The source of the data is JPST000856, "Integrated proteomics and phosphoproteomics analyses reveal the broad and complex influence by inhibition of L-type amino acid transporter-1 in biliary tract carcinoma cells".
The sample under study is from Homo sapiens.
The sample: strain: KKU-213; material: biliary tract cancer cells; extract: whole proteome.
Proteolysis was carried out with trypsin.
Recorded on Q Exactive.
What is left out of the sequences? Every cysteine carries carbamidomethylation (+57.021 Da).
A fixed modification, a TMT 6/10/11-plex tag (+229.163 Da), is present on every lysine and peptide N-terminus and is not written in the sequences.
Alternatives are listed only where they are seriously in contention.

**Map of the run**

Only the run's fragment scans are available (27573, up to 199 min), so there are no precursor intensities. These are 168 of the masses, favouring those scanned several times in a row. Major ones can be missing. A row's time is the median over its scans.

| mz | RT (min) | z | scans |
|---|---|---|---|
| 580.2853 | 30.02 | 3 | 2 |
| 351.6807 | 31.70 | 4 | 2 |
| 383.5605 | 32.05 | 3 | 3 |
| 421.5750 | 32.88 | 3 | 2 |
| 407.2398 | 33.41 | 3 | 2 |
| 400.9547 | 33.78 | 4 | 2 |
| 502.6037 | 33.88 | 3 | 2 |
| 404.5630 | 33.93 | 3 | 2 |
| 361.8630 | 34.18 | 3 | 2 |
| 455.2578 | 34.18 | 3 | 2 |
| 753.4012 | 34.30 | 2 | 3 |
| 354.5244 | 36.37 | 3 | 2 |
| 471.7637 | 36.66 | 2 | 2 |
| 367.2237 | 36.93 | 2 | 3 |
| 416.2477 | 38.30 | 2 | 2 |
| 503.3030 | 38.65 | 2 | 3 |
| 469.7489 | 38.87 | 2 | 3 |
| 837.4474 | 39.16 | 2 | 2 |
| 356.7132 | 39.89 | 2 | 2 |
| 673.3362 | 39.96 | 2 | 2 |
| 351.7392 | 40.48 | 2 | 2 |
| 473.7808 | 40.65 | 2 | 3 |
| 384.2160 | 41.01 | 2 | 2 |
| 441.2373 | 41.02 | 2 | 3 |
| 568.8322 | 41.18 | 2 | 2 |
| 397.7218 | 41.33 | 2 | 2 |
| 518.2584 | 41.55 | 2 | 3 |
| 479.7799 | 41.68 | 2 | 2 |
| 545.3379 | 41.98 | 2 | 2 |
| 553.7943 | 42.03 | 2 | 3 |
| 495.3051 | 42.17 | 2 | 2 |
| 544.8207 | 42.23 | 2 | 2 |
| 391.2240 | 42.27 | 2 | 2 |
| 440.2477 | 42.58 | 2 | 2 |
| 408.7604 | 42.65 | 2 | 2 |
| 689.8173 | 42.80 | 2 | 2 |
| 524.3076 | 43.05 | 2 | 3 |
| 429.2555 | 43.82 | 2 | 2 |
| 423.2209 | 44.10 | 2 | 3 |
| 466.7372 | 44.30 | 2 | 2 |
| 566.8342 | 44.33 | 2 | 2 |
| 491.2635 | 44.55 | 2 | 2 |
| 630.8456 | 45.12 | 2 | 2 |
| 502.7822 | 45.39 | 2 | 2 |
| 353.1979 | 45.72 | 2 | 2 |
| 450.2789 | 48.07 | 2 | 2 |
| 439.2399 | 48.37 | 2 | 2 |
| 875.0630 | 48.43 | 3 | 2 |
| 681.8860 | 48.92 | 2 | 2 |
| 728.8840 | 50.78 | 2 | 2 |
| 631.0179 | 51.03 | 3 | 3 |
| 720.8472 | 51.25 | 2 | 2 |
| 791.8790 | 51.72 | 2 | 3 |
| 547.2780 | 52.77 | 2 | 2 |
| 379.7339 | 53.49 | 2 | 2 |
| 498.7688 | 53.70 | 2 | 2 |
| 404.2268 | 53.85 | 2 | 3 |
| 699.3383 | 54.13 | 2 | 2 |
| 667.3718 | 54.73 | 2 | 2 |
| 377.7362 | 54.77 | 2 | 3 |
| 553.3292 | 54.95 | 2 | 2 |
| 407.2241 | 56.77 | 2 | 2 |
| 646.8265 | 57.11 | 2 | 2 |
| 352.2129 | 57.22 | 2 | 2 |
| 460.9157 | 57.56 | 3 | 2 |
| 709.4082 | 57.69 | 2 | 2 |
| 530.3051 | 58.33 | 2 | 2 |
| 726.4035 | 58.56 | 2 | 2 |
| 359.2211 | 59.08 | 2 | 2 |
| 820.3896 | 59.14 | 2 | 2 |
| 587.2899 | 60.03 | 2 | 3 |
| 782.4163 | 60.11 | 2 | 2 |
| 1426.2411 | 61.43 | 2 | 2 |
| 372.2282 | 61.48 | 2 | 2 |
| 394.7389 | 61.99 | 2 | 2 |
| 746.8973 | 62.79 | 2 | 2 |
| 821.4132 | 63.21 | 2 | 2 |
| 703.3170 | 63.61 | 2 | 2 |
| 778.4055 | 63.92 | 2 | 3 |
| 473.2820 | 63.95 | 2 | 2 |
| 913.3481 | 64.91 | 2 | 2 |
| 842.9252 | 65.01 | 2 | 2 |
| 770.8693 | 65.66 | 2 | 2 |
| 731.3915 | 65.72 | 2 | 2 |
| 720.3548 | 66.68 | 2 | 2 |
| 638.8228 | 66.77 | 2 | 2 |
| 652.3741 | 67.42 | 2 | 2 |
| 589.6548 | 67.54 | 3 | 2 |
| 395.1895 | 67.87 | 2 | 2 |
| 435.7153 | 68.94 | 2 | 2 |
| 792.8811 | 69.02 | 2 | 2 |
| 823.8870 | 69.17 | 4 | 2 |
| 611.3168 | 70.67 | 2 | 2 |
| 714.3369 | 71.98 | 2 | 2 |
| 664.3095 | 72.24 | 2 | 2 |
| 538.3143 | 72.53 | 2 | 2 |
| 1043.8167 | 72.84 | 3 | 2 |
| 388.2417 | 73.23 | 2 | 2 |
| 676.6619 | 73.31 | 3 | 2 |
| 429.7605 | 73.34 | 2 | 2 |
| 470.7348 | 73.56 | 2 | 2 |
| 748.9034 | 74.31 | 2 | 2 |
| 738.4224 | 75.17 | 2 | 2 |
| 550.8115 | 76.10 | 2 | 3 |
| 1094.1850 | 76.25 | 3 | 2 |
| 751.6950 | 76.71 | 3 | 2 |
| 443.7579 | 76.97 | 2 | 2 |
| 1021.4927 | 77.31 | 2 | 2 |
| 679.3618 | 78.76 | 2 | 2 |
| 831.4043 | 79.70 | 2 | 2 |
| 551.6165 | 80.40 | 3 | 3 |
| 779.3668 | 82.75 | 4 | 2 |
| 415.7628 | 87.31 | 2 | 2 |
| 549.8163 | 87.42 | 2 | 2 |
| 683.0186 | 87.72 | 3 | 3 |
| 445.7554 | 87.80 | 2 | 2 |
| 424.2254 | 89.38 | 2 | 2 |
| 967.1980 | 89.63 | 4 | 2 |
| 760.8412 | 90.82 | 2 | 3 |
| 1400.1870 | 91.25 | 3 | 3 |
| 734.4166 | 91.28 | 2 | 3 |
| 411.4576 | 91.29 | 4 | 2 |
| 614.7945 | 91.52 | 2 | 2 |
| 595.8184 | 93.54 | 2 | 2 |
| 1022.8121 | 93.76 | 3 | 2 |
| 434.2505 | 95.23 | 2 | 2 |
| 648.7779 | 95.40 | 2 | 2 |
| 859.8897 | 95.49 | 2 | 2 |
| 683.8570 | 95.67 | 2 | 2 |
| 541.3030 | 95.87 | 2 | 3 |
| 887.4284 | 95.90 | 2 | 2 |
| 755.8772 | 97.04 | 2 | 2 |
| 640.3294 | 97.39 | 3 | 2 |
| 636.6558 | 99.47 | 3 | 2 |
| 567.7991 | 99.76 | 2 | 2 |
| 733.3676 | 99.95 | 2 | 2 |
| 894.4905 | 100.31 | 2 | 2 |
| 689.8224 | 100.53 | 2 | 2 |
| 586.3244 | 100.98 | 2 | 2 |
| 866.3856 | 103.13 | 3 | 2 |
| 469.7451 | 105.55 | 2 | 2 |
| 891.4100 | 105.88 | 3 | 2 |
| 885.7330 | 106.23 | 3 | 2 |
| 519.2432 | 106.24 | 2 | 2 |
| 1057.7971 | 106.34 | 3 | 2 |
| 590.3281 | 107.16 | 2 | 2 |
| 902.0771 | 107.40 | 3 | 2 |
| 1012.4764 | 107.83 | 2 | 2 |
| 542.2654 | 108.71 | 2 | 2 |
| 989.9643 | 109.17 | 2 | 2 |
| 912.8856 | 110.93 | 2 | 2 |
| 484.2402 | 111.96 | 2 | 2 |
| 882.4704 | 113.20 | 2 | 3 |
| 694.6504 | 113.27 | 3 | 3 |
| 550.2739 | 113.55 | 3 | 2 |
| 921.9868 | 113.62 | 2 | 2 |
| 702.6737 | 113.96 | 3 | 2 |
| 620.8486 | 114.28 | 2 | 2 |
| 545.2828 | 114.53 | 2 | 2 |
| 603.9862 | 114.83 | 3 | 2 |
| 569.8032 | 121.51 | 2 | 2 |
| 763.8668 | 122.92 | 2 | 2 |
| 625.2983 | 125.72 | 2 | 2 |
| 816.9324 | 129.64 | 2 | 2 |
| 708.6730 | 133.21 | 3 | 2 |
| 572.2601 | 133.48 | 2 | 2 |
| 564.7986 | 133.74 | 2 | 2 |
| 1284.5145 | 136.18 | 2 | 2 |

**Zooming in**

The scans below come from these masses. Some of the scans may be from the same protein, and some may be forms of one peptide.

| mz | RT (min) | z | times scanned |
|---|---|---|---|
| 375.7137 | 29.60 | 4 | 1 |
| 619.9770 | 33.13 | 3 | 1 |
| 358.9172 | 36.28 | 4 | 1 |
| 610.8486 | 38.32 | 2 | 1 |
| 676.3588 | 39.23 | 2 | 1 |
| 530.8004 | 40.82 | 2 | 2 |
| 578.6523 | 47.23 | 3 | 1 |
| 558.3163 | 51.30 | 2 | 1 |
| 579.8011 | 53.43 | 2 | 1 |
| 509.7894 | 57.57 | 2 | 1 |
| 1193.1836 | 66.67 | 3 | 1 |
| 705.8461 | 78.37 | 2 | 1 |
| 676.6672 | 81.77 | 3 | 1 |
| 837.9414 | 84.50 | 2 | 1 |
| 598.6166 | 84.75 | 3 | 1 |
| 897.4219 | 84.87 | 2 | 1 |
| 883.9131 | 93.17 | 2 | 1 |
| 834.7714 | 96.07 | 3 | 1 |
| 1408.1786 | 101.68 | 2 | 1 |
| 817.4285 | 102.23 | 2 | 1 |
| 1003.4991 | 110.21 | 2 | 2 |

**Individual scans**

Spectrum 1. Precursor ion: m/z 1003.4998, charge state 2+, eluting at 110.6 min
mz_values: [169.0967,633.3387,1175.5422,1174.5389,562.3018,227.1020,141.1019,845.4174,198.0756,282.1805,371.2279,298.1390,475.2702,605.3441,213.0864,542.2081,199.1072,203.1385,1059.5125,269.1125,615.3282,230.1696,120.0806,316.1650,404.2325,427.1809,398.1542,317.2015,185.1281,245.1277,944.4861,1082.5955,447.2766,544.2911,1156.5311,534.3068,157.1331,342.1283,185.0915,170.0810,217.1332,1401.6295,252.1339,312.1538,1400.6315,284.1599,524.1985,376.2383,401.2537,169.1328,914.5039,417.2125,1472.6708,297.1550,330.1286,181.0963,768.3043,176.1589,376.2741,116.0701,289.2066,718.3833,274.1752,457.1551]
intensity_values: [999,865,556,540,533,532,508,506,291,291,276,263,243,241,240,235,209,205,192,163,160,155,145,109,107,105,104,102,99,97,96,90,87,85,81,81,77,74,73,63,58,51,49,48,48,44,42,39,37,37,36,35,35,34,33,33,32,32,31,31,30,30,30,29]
Fragment assignments: none
Ranking: no reliable match

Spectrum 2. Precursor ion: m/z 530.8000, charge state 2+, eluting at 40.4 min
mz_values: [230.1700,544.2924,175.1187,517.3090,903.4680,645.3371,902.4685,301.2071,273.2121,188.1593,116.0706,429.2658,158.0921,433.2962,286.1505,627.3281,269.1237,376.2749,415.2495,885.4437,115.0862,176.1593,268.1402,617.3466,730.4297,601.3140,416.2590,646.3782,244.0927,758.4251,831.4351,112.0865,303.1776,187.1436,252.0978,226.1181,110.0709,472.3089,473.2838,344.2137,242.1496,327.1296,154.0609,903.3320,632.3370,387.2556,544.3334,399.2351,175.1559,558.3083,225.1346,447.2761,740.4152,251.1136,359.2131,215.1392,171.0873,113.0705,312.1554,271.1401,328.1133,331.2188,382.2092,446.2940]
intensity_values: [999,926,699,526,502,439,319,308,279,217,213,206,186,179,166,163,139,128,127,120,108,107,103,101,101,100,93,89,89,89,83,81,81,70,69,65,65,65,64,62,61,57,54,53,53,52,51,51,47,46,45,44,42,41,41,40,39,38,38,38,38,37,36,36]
Fragment assignments: y1 +R 175.1187, y2 +Q 303.1776, y3 +L 416.2590, y4 +T 517.3090, y5 +D 632.3370, b1 +A 301.2071, b2 +Q 429.2658, b3 +D 544.2924, b4 +T 645.3371, b5 +L 758.4251, y1-NH3 158.0921, y2-NH3 286.1505, y3-NH3 399.2351, b4-H2O 627.3281, b5-H2O 740.4152, a1 273.2121, a4 617.3466, a5 730.4297, int. TL-CO 187.1436, int. TL 215.1392, int. LQ 242.1496, int. QD 244.0927, imm R-NH3 112.0865, intact tag 230.1700
Ranking:
- AQDTLQR: firm, 99%
Protein: CCAAT/enhancer-binding protein gamma (CEBPG, P53567)

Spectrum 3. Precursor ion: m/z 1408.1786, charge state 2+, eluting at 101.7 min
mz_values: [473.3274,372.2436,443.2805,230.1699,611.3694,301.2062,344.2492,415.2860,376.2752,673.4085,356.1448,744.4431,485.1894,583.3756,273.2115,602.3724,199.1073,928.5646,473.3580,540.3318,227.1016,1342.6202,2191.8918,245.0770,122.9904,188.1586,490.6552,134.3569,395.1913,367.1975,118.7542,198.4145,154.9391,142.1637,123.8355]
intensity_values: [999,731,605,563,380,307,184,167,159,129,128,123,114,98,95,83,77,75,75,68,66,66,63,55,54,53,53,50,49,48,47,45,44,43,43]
Fragment assignments: y1 +K 376.2752, y2 +P 473.3274, y3 +E 602.3724, y4 +A 673.4085, y5 +A 744.4431, y7 +AL 928.5646, b1 +A 301.2062, b2 +A 372.2436, b3 +A 443.2805, b4 +P 540.3318, b5 +A 611.3694, a1 273.2115, a2 344.2492, a3 415.2860, a5 583.3756, int. PE-CO 199.1073, int. PE 227.1016, int. DE 245.0770, int. PEE 356.1448, int. PAPE 395.1913, int. PEEE 485.1894, intact tag 230.1699
Ranking:
- AAAPAPEEEMDECEQALAAEPK: firm, 99%
Protein: Elongation factor 1-gamma (EEF1G, P26641)

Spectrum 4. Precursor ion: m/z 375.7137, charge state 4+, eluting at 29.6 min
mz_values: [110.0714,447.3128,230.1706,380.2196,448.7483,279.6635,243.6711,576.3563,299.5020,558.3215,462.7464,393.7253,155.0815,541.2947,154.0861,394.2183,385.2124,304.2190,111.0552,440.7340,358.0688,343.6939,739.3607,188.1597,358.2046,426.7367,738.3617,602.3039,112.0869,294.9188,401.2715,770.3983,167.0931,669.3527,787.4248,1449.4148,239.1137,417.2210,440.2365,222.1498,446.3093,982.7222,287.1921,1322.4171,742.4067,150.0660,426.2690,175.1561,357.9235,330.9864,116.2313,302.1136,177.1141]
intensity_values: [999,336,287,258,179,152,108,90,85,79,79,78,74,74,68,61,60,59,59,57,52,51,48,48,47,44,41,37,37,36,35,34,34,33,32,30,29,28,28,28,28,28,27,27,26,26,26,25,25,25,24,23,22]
Fragment assignments: y2 +AK 447.3128, y3 +E 576.3563, b1 +G 287.1921, b2++ +R 222.1498, b3 +D 558.3215, b3++ 279.6635, b4++ +Q 343.6939, b5 +T 787.4248, b5++ 394.2183, b6++ +H 462.7464, b2-NH3 426.2690, b3-NH3 541.2947, b4-NH3 669.3527, b5-NH3 770.3983, b5-H2O++ 385.2124, int. TH 239.1137, imm H 110.0714, imm R-NH3 112.0869, intact tag 230.1706
Ranking:
- GRDQTHEAK: firm, 99%
Protein: THO complex subunit 5 (THOC5, Q13769)

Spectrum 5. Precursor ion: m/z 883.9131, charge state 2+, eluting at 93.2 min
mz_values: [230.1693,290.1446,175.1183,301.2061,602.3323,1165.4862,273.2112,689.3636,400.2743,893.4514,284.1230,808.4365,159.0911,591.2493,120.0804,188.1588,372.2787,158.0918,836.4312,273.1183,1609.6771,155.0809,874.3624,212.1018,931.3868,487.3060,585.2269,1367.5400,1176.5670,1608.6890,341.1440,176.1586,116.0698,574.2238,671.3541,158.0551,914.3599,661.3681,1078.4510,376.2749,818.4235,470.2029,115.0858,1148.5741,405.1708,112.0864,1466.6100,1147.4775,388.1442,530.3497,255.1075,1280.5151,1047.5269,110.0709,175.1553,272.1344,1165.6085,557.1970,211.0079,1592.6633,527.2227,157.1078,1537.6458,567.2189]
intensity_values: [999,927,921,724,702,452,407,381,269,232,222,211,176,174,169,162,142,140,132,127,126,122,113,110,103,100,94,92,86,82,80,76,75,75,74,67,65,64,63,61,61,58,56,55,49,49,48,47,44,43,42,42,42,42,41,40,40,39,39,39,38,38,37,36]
Fragment assignments: y1 +R 175.1183, y2 +D 290.1446, y3 +D 405.1708, y4 +W 591.2493, y7 +PGE 874.3624, y8 +G 931.3868, y9 +F 1078.4510, y10 +S 1165.4862, y11 +D 1280.5151, y12 +S 1367.5400, y13 +V 1466.6100, b1 +A 301.2061, b2 +V 400.2743, b3 +S 487.3060, b4 +D 602.3323, b5 +S 689.3636, b6 +F 836.4312, b7 +G 893.4514, b9 +PG 1047.5269, b10 +E 1176.5670, y1-H2O 157.1078, y1-NH3 158.0918, y2-H2O 272.1344, y2-NH3 273.1183, y3-NH3 388.1442, y4-NH3 574.2238, y8-NH3 914.3599, y10-H2O 1147.4775, b5-H2O 671.3541, b6-H2O 818.4235, a1 273.2112, a2 372.2787, a5 661.3681, a6 808.4365, a10 1148.5741, int. GP 155.0809, int. GPG 212.1018, int. PGE 284.1230, int. GPGE 341.1440, int. PGEW 470.2029, int. PGEWD 585.2269, imm R-NH3 112.0864, imm F 120.0804, imm W 159.0911, intact tag 230.1693
Ranking:
- AVSDSFGPGEWDDR: firm, 99%
Protein: Protein lifeguard 3 (TMBIM1, Q969X1)

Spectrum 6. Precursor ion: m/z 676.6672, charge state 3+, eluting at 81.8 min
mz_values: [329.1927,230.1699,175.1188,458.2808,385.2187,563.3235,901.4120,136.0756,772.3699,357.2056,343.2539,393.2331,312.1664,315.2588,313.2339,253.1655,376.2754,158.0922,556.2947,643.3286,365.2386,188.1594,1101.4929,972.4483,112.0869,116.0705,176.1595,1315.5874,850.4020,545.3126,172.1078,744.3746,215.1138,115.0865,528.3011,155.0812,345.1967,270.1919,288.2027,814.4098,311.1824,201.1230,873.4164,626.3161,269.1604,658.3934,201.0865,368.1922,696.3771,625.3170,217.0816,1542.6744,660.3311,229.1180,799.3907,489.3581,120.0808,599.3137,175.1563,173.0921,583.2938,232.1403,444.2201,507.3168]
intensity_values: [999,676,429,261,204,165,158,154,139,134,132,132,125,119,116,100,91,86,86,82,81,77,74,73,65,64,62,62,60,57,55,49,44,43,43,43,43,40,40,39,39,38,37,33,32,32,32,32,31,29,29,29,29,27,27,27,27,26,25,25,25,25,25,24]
Fragment assignments: y1 +R 175.1188, y2 +G 232.1403, y3 +P 329.1927, y4 +D 444.2201, y6++ +LR 357.2056, b1 +Y 393.2331, b2 +Y 556.2947, b3 +S 643.3286, b4 +E 772.3699, b5 +E 901.4120, b6 +A 972.4483, b7 +E 1101.4929, b9 +VD 1315.5874, b12++ +LRD 850.4020, y1-NH3 158.0922, y2-NH3 215.1138, y3-H2O 311.1824, y3-NH3 312.1664, y5-NH3 583.2938, y6-NH3 696.3771, b3-H2O 625.3170, a1 365.2386, a2 528.3011, a4 744.3746, a5 873.4164, int. PG 155.0812, int. EA-CO 173.0921, int. EA 201.0865, int. EV-CO 201.1230, int. SE 217.0816, int. EV 229.1180, int. LR 270.1919, int. DLR 385.2187, imm R-NH3 112.0869, imm Y 136.0756, intact tag 230.1699
Ranking:
- YYSEEAEVDLRDPGR: firm, 99%
Protein: THO complex subunit 5 (THOC5, Q13769)

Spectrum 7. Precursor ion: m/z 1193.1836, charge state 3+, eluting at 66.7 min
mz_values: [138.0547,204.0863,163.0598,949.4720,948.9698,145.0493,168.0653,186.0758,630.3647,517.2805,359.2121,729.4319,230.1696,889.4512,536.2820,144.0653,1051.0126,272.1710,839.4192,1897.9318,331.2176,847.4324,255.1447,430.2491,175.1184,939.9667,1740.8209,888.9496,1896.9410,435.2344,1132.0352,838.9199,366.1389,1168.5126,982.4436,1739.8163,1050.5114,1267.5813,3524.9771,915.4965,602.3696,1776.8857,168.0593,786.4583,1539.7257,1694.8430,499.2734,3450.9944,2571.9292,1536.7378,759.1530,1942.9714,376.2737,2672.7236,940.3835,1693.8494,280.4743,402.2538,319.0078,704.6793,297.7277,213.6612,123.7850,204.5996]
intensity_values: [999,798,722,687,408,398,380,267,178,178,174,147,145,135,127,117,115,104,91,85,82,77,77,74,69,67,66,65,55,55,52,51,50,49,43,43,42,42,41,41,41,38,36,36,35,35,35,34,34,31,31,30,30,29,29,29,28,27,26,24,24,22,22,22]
Fragment assignments: y1 +R 175.1184, y2 +P 272.1710, y3 +Y 435.2344, y4 +T 536.2820, b1 +E 359.2121, b2 +A 430.2491, b3 +S 517.2805, b4 +I 630.3647, b5 +V 729.4319, b6 +G 786.4583, b7 +E 915.4965, y2-NH3 255.1447, b3-H2O 499.2734, a1 331.2176, a2 402.2538, a4 602.3696, HexNAc fragment oxonium 138.0547, HexNAc fragment oxonium 144.0653, HexNAc-2H2O oxonium 168.0653, HexNAc-H2O oxonium 186.0758, HexNAc oxonium 204.0863, HexHexNAc oxonium 366.1389, Y0++ 847.4324, Y1++ 948.9698, Y2++ 1050.5114, Y0 1693.8494, Y1 1896.9410, intact tag 230.1696, Y1++ M+1 949.4720, Y0 M+1 1694.8430, Y1 M+1 1897.9318
Ranking:
- EASIVGENETYPR, glycosylated (about 1882 Da of glycan, composition uncertain), taking the precursor as the M+2 isotope peak: good, 90%
Protein: Protein sel-1 homolog 1 (SEL1L, Q9UBV2)

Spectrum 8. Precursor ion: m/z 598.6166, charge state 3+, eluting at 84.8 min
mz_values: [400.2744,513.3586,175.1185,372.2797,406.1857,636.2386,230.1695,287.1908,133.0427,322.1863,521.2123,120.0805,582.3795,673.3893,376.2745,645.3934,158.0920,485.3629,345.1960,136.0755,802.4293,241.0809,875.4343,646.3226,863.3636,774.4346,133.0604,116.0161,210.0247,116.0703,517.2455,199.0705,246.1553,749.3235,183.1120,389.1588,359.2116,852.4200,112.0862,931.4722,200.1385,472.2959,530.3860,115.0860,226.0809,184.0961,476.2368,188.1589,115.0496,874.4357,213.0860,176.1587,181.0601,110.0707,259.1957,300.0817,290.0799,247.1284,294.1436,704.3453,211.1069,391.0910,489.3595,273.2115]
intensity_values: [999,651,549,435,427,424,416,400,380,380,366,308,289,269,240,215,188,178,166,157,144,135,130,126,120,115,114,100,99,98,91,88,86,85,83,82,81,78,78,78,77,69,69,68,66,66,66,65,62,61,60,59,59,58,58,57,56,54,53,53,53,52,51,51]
Fragment assignments: y1 +R 175.1185, y2 +A 246.1553, y3 +C 406.1857, y4 +D 521.2123, y5 +D 636.2386, y6 +I 749.3235, y7 +N 863.3636, b1 +G 287.1908, b2 +L 400.2744, b3 +L 513.3586, b4 +C 673.3893, b5 +E 802.4293, b6 +E 931.4722, y1-NH3 158.0920, y3-NH3 389.1588, a1 259.1957, a2 372.2797, a3 485.3629, a4 645.3934, a5 774.4346, int. CE 290.0799, int. DDC 391.0910, imm R-NH3 112.0862, imm C(cam) 133.0427, intact tag 230.1695
Ranking:
- GLLCEENIDDCAR: firm, 99%
Protein: Neurogenic locus notch homolog protein 2 (NOTCH2, Q04721)

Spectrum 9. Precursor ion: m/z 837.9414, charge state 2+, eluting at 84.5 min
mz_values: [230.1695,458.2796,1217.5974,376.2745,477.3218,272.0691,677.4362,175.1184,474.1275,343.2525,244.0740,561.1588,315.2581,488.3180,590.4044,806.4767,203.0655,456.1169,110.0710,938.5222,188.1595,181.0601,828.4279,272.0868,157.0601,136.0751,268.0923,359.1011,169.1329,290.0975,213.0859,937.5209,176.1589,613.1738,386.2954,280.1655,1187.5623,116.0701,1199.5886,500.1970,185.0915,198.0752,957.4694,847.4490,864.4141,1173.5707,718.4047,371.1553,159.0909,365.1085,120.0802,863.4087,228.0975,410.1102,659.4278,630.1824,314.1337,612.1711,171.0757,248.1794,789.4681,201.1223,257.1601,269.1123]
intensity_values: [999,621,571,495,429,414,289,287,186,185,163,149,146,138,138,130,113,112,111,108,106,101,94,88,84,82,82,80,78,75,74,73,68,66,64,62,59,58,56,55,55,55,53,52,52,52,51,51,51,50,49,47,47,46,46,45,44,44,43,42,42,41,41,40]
Fragment assignments: y1 +R 175.1184, y4 +TLV 488.3180, y6 +TQ[Deamidated] 718.4047, y7 +E 847.4490, y11 1217.5974, b1 +L 343.2525, b2 +D 458.2796, b6 828.4279, b7 +E 957.4694, b9 +TQ[Deamidated] 1187.5623, y2-NH3 257.1601, y11-H2O 1199.5886, a1 315.2581, int. PGSE 371.1553, int. PGSEE 500.1970, intact tag 230.1695
Ranking:
- LDPGSEETQ[Deamidated]TLVR: firm, 98%
Protein: Elongation factor 1-gamma (EEF1G, P26641)

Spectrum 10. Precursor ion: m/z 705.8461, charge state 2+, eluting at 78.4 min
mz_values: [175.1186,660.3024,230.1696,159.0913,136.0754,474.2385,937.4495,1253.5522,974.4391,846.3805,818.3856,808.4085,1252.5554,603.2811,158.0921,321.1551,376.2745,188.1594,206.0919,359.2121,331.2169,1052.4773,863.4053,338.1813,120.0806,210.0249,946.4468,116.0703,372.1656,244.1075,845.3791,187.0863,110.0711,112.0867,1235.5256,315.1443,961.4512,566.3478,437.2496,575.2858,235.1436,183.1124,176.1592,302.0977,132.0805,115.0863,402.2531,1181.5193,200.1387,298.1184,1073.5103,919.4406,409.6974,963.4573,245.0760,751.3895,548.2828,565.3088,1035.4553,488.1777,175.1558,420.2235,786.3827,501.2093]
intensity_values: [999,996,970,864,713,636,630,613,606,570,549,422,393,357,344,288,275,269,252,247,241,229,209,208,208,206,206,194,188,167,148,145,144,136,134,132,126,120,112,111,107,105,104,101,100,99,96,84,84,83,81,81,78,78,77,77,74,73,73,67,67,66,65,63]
Fragment assignments: y1 +R 175.1186, y2 +Y 338.1813, y3 +V 437.2496, y4 +Q 565.3088, y5 +W 751.3895, y6 +G 808.4085, y7 +E 937.4495, y8 +D 1052.4773, b1 +E 359.2121, b2 +D 474.2385, b3 +E 603.2811, b4 +G 660.3024, b5 +W 846.3805, b6 +Q 974.4391, b7 +V 1073.5103, y1-NH3 158.0921, y2-NH3 321.1551, y3-NH3 420.2235, y4-NH3 548.2828, y7-H2O 919.4406, y8-NH3 1035.4553, a1 331.2169, a3 575.2858, a5 818.3856, a6 946.4468, int. GW 244.1075, int. DE 245.0760, int. DEG 302.0977, int. WQ 315.1443, int. GWQ 372.1656, int. DEGW 488.1777, int. EGWQ 501.2093, imm R-NH3 112.0867, imm Y 136.0754, imm W 159.0913, intact tag 230.1696
Ranking:
- EDEGWQVYR: firm, 99%
Protein: Mitotic interactor and substrate of PLK1 (MISP, Q8IVT2)

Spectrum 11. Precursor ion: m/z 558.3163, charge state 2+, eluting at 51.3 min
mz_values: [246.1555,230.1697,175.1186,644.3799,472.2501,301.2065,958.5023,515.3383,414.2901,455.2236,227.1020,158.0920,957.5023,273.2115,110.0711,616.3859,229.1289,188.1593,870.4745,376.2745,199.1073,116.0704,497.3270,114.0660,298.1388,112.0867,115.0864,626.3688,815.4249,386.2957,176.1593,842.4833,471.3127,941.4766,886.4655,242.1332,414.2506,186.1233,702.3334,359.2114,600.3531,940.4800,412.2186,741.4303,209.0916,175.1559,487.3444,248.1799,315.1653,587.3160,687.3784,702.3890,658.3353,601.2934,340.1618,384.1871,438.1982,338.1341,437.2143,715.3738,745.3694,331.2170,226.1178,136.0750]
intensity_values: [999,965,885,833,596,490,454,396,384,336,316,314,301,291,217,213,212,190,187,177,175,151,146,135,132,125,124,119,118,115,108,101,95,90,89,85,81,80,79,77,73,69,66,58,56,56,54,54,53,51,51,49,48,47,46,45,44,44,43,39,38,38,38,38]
Fragment assignments: y1 +R 175.1186, y2 +A 246.1555, y4 +PE 472.2501, y5 +E 601.2934, y6 +T 702.3334, y7 +L 815.4249, b1 +A 301.2065, b2 +L 414.2901, b3 +T 515.3383, b4 +E 644.3799, b5 +P 741.4303, b6 +E 870.4745, y1-NH3 158.0920, y2-NH3 229.1289, y4-NH3 455.2236, b3-H2O 497.3270, b4-H2O 626.3688, a1 273.2115, a2 386.2957, a3 487.3444, a4 616.3859, a6 842.4833, int. EP-CO 199.1073, int. EP-H2O 209.0916, int. EP 227.1020, int. PEA 298.1388, imm R-NH3 112.0867, intact tag 230.1697
Ranking:
- ALTEPEAR: firm, 99%
Protein: Serine/threonine-protein kinase PLK1 (PLK1, P53350)

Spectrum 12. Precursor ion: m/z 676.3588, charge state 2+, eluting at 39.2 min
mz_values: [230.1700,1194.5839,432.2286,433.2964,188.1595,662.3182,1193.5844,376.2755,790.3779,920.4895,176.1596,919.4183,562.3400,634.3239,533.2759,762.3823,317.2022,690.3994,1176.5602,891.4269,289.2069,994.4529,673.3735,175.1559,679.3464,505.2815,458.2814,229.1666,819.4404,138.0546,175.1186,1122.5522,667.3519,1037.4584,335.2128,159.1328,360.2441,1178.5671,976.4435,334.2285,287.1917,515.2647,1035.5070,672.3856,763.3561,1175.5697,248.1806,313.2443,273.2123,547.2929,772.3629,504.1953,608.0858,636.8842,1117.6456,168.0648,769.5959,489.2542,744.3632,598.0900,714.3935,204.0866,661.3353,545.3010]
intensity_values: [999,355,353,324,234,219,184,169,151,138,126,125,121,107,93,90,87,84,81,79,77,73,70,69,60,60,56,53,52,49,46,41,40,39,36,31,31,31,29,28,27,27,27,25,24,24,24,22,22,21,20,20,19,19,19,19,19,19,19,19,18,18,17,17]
Fragment assignments: y1 +K 376.2755, y2 +G 433.2964, y3 +E 562.3400, y4 +Q 690.3994, y5 +E 819.4404, y6 +T 920.4895, y7 +D 1035.5070, b1 +S 317.2022, b2 +D 432.2286, b3 +T 533.2759, b4 +E 662.3182, b5 +Q 790.3779, b6 +E 919.4183, b7 +G 976.4435, y4-H2O 672.3856, y4-NH3 673.3735, b3-H2O 515.2647, b5-H2O 772.3629, a1 289.2069, a3 505.2815, a4 634.3239, a5 762.3823, a6 891.4269, prec-H2O++ 667.3519, intact tag 230.1700
Ranking:
- SDTEQEGK: firm, 99%
Protein: THO complex subunit 5 (THOC5, Q13769)

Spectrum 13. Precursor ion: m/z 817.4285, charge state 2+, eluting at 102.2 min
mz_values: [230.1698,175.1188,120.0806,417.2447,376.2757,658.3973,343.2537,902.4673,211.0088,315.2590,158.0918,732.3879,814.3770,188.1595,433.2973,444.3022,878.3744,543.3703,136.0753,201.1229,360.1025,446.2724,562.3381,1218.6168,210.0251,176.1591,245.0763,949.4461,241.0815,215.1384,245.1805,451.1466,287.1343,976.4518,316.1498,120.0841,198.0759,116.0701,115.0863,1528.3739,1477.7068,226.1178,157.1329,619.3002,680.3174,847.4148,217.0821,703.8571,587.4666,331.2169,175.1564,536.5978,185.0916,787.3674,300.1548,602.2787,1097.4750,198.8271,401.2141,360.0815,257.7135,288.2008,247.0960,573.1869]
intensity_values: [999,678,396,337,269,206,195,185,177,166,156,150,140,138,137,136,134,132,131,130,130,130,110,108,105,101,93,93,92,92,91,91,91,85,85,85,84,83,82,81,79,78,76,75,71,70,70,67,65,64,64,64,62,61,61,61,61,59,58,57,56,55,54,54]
Fragment assignments: y1 +R 175.1188, y3 +IE 417.2447, y5 +SD 619.3002, y6 +L 732.3879, y7 +D 847.4148, y8 +E 976.4518, b1 +L 343.2537, b2 +T 444.3022, b3 +V 543.3703, b4 +D 658.3973, b6 +ED 902.4673, y1-NH3 158.0918, y2-NH3 287.1343, y5-NH3 602.2787, a1 315.2590, int. TVD 316.1498, int. DED 360.1025, intact tag 230.1698
Ranking:
- LTVDEDLSDIER: firm, 99%
Protein: Serine/threonine-protein phosphatase 4 regulatory subunit 4 (PPP4R4, Q6NUP7)

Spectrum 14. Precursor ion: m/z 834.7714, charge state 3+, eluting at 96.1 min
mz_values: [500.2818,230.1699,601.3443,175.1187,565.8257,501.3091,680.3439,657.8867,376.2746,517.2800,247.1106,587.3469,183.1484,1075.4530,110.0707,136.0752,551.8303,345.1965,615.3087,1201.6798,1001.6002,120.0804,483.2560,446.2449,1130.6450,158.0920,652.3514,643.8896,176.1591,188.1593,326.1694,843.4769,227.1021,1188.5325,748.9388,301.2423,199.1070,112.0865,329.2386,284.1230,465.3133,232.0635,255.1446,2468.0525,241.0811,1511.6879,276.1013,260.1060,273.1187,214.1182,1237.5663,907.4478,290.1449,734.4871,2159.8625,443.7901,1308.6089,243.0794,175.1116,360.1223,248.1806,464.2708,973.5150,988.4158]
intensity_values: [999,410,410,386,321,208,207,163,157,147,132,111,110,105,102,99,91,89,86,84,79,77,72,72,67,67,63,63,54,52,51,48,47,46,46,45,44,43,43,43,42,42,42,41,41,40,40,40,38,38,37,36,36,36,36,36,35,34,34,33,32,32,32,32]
Fragment assignments: y1 +R 175.1187, y2 +D 290.1449, y4 +PI 500.2818, y5 +D 615.3087, y8 +EED 988.4158, y9 +S 1075.4530, y10 +L 1188.5325, b1 +V 329.2386, b4++ +KAE 443.7901, b5 +D 1001.6002, b5++ 501.3091, b6 +E 1130.6450, b6++ 565.8257, b7 +A 1201.6798, b7++ 601.3443, b8++ +L 657.8867, y1-NH3 158.0920, y2-NH3 273.1187, y4-NH3 483.2560, b10-H2O++ 748.9388, a1 301.2423, int. DPI 326.1694, imm R-NH3 112.0865, intact tag 230.1699
Ranking:
- VKAEDEALLSEEDDPIDR: firm, 99%
Protein: Neurogenic locus notch homolog protein 2 (NOTCH2, Q04721)

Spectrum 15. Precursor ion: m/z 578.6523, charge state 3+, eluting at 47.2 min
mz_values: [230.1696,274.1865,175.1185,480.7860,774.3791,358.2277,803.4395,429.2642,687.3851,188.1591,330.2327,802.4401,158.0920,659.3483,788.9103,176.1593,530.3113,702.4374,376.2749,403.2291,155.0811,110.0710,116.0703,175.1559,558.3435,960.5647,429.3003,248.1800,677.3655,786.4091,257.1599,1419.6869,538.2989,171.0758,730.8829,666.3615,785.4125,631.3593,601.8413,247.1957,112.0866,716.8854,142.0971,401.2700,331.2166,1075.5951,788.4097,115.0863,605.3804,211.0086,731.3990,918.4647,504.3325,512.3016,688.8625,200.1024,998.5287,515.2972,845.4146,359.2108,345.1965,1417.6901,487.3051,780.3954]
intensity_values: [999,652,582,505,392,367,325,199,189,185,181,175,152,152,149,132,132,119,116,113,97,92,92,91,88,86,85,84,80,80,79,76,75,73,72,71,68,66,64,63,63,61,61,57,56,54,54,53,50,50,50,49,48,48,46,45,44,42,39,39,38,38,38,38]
Fragment assignments: y1 +R 175.1185, y2 +V 274.1865, y3 +E 403.2291, y6 +AKE 960.5647, y6++ 480.7860, y7 +N[Deamidated] 1075.5951, y7++ 538.2989, y10++ +ATE 688.8625, b1 +Q 358.2277, b2 +A 429.2642, b3 +T 530.3113, b4 +E 659.3483, b5 +N[Deamidated] 774.3791, b6 +A 845.4146, b7++ +K 601.8413, b8++ +E 666.3615, b9++ +E 730.8829, y1-NH3 158.0920, y2-NH3 257.1599, b3-H2O 512.3016, a1 330.2327, a2 401.2700, a4 631.3593, int. AK 429.3003, int. KE 487.3051, int. AKE 558.3435, int. AKEE 687.3851, imm R-NH3 112.0866, intact tag 230.1696
Ranking:
- QATEN[Deamidated]AKEEVR: firm, 99%
Protein: Elongation factor 1-gamma (EEF1G, P26641)

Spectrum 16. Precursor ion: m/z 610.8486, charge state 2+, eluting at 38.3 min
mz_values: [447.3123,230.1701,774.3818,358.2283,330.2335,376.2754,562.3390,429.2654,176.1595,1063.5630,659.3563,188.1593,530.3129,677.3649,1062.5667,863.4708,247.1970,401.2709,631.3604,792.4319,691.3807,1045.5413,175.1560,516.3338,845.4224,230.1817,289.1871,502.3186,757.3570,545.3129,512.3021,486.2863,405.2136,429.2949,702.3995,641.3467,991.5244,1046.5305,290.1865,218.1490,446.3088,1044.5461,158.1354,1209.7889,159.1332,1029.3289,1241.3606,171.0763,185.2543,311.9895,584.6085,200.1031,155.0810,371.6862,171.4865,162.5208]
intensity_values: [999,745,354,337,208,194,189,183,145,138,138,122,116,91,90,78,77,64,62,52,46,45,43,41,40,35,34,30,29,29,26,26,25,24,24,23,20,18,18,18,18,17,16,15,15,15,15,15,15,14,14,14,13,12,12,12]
Relative to scan 15, this peptide measures about 513.25 Da lighter. The peaks in common include that scan's b1, b2, b3, b4, b5 and b6. Shifted by that mass: scan 15's y6 to 447.3123 (y2 here), y7 to 562.3390 (y3 here).
Fragment assignments: y1 +K 376.2754, y2 +A 447.3123, y3 +N[Deamidated] 562.3390, y4 +E 691.3807, y5 +T 792.4319, y6 +A 863.4708, b1 +Q 358.2283, b2 +A 429.2654, b3 +T 530.3129, b4 +E 659.3563, b5 +N[Deamidated] 774.3818, b6 +A 845.4224, y3-NH3 545.3129, b3-H2O 512.3021, b4-H2O 641.3467, b5-NH3 757.3570, a1 330.2335, a2 401.2709, a3 502.3186, a4 631.3604, intact tag 230.1701
Ranking:
- QATEN[Deamidated]AK: firm, 99%
Protein: Elongation factor 1-gamma (EEF1G, P26641)

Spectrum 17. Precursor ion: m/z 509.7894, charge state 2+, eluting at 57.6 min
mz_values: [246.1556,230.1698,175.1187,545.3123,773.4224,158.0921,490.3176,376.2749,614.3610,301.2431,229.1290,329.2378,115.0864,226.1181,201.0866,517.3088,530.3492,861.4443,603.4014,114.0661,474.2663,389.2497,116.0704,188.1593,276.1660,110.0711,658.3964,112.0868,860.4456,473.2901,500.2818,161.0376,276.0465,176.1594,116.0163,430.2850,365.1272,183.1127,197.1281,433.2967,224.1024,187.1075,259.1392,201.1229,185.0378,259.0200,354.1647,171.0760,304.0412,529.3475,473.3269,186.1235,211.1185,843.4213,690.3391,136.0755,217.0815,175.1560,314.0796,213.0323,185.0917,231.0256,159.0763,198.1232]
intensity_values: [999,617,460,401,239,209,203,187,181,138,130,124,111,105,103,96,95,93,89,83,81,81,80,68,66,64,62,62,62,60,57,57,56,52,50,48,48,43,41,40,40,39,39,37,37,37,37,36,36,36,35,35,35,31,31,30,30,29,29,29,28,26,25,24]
Fragment assignments: y1 +R 175.1187, y2 +A 246.1556, y4 +LD 474.2663, y6 +TD 690.3391, b1 +V 329.2378, b2 +T 430.2850, b3 +D 545.3123, b4 +L 658.3964, b5 +D 773.4224, y1-NH3 158.0921, y2-NH3 229.1290, a1 301.2431, int. TD 217.0815, imm R-NH3 112.0868, intact tag 230.1698
Ranking:
- VTDLDAR: firm, 99%
Protein: Neurogenic locus notch homolog protein 2 (NOTCH2, Q04721)

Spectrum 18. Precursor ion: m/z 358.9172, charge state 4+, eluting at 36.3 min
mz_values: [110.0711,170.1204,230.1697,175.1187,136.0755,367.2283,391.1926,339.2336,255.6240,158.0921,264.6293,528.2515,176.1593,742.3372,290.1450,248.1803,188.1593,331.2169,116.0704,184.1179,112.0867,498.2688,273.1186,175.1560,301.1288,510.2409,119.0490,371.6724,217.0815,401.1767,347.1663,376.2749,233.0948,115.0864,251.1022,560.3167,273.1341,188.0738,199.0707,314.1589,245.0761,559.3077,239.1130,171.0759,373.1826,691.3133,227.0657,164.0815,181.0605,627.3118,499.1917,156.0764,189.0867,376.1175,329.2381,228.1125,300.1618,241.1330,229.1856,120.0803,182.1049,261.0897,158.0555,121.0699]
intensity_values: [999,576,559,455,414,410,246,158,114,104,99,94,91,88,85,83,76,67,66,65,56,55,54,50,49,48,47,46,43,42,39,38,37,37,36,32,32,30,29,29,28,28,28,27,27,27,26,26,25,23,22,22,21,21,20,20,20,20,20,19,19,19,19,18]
Fragment assignments: y1 +R 175.1187, y2 +D 290.1450, y3 +T 391.1926, y4 +H 528.2515, y4++ 264.6293, y5 +Y 691.3133, b1 +H 367.2283, b1++ 184.1179, b2 +M 498.2688, b3 +E 627.3118, b3++ 314.1589, b4 +D 742.3372, b4++ 371.6724, y1-NH3 158.0921, y2-NH3 273.1186, y3-H2O 373.1826, y4-H2O 510.2409, y4-H2O++ 255.6240, a1 339.2336, int. TD-CO 189.0867, int. TD-H2O 199.0707, int. TD 217.0815, int. ED-H2O 227.0657, int. ME-CO 233.0948, int. HT 239.1130, int. ED 245.0761, int. ME 261.0897, int. YH-CO 273.1341, int. YH 301.1288, int. MED 376.1175, imm H 110.0711, imm R-NH3 112.0867, imm Y 136.0755, intact tag 230.1697
Ranking:
- HMEDYHTDR: firm, 99%
Protein: Isoform 1 of Rho guanine nucleotide exchange factor 7 (ARHGEF7, Q14155-1) (or a close relative)

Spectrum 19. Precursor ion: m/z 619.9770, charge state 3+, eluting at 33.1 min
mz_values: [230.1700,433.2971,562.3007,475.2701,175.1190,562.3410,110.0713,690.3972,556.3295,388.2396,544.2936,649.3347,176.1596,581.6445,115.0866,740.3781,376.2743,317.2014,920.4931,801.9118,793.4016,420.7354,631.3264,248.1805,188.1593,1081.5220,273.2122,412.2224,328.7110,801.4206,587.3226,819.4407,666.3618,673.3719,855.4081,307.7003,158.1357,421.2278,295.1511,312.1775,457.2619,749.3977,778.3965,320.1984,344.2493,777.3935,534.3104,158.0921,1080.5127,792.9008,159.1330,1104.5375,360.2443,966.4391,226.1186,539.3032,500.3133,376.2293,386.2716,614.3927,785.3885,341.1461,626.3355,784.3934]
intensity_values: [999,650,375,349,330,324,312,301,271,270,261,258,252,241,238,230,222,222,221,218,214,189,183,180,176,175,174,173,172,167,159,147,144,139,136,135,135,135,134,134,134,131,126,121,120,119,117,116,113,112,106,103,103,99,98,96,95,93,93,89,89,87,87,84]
Relative to scan 12, this peptide measures about 506.21 Da heavier. Recurring here: that scan's y1, y2, y3, y4, y5 and y6.
Fragment assignments: y1 +K 376.2743, y2 +G 433.2971, y3 +E 562.3410, y4 +Q 690.3972, y5 +E 819.4407, y6 +T 920.4931, b1 +R 386.2716, b2 +N 500.3133, b3++ +R 328.7110, y4-NH3 673.3719, y8-H3PO4 1104.5375, b3-NH3++ 320.1984, b5-H3PO4++ 420.7354, prec-H3PO4+++ 587.3226, intact tag 230.1700
Ranking:
- RNRS[Phospho]DTEQEGK: good, 95%
Protein: THO complex subunit 5 (THOC5, Q13769)

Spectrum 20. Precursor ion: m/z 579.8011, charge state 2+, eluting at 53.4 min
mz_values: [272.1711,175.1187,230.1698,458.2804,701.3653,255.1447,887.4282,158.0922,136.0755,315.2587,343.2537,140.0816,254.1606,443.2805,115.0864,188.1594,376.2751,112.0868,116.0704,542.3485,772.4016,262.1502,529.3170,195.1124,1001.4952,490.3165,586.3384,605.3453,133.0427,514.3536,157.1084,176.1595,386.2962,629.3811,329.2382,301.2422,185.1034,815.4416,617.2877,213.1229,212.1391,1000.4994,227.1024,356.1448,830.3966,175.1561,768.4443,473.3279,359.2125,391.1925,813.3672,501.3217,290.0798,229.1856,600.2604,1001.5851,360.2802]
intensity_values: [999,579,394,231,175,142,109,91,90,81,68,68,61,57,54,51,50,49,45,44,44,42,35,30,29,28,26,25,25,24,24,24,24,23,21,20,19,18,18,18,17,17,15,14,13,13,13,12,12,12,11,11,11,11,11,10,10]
Fragment assignments: y1 +R 175.1187, y2 +P 272.1711, b1 +L 343.2537, b2 +D 458.2804, b3 +A 529.3170, b4 +G 586.3384, b5 +D 701.3653, b6 +A 772.4016, b7 +D 887.4282, y1-H2O 157.1084, y1-NH3 158.0922, y2-H2O 254.1606, y2-NH3 255.1447, a1 315.2587, a3 501.3217, imm R-NH3 112.0868, intact tag 230.1698
Ranking:
- LDAGDADPR: firm, 99%
Protein: Mitotic interactor and substrate of PLK1 (MISP, Q8IVT2)

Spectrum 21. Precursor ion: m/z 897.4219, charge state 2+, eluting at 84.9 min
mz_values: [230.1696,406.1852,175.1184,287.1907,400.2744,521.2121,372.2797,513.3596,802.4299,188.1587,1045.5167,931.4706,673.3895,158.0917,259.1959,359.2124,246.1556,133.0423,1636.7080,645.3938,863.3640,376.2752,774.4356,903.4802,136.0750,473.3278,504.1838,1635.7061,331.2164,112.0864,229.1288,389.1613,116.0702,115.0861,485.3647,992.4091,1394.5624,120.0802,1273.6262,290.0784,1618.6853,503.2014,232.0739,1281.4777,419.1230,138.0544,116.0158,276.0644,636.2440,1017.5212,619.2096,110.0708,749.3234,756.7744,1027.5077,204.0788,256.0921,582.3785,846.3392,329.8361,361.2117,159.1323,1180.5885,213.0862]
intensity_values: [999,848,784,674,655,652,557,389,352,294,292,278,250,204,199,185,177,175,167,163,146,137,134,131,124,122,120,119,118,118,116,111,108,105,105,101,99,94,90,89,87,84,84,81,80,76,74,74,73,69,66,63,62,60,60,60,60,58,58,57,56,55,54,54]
Same neutral mass as scan 8, at another charge and at about the same time. Shared peaks include scan 8's b6, y1, y2, y3, y4, y5, y6 and y7.
Fragment assignments: y1 +R 175.1184, y2 +A 246.1556, y3 +C 406.1852, y4 +D 521.2121, y5 +D 636.2440, y6 +I 749.3234, y7 +N 863.3640, y8 +E 992.4091, y10 +CE 1281.4777, y11 +L 1394.5624, b1 +G 287.1907, b2 +L 400.2744, b3 +L 513.3596, b4 +C 673.3895, b5 +E 802.4299, b6 +E 931.4706, b7 +N 1045.5167, b9 +ID 1273.6262, y1-NH3 158.0917, y2-NH3 229.1288, y3-NH3 389.1613, y4-H2O 503.2014, y4-NH3 504.1838, y5-NH3 619.2096, y7-NH3 846.3392, b7-H2O 1027.5077, a1 259.1959, a2 372.2797, a3 485.3647, a4 645.3938, a5 774.4356, a6 903.4802, a7 1017.5212, int. CA-CO 204.0788, int. CA 232.0739, int. DC 276.0644, int. CE 290.0784, int. CEE 419.1230, imm R-NH3 112.0864, imm C(cam) 133.0423, intact tag 230.1696
Ranking:
- GLLCEENIDDCAR: firm, 99%
Protein: Neurogenic locus notch homolog protein 2 (NOTCH2, Q04721)

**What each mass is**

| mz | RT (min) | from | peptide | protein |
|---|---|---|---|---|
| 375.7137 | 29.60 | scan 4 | GRDQTHEAK | THOC5 |
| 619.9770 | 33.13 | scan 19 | RNRS[Phospho]DTEQEGK | THOC5 |
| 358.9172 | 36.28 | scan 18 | HMEDYHTDR | ARHGEF7 (or a close relative) |
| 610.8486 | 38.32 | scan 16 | QATEN[Deamidated]AK | EEF1G |
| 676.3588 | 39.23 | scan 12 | SDTEQEGK | THOC5 |
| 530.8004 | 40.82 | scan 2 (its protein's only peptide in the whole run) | AQDTLQR | CEBPG (rests on one peptide) |
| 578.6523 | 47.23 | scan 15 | QATEN[Deamidated]AKEEVR | EEF1G |
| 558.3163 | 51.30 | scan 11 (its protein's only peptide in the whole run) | ALTEPEAR | PLK1 (rests on one peptide) |
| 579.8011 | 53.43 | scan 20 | LDAGDADPR | MISP |
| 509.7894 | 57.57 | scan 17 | VTDLDAR | NOTCH2 |
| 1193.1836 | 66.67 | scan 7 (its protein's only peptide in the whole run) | EASIVGENETYPR, glycosylated (about 1882 Da of glycan, composition uncertain), taking the precursor as the M+2 isotope peak | SEL1L (rests on one peptide) |
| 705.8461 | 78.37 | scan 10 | EDEGWQVYR | MISP |
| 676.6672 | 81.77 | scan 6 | YYSEEAEVDLRDPGR | THOC5 |
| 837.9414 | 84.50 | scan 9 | LDPGSEETQ[Deamidated]TLVR | EEF1G |
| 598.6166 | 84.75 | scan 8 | GLLCEENIDDCAR | NOTCH2 |
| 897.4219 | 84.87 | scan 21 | GLLCEENIDDCAR | NOTCH2 |
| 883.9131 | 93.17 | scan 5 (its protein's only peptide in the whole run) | AVSDSFGPGEWDDR | TMBIM1 (rests on one peptide) |
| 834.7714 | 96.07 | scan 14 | VKAEDEALLSEEDDPIDR | NOTCH2 |
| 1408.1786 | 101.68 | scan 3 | AAAPAPEEEMDECEQALAAEPK | EEF1G |
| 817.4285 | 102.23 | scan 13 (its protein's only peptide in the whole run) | LTVDEDLSDIER | PPP4R4 (rests on one peptide) |
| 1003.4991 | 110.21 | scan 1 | unknown | - |

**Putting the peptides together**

- Scans 3, 9, 15 and 16: 4 peptides of Elongation factor 1-gamma (EEF1G, P26641). These scans cover residues 126-136, 254-275 and 402-414 of its 437 residues.
- Scans 4, 6, 12 and 19: 4 peptides of THO complex subunit 5 (THOC5, Q13769). These scans cover residues 25-50 and 112-120 of its 683 residues.
- Scans 8, 14, 17 and 21: 3 peptides of Neurogenic locus notch homolog protein 2 (NOTCH2, Q04721). These scans cover residues 1219-1231, 1769-1786 and 1934-1940 of its 2471 residues.
- Scans 10 and 20: 2 peptides of Mitotic interactor and substrate of PLK1 (MISP, Q8IVT2). These scans cover residues 88-96 and 126-134 of its 679 residues.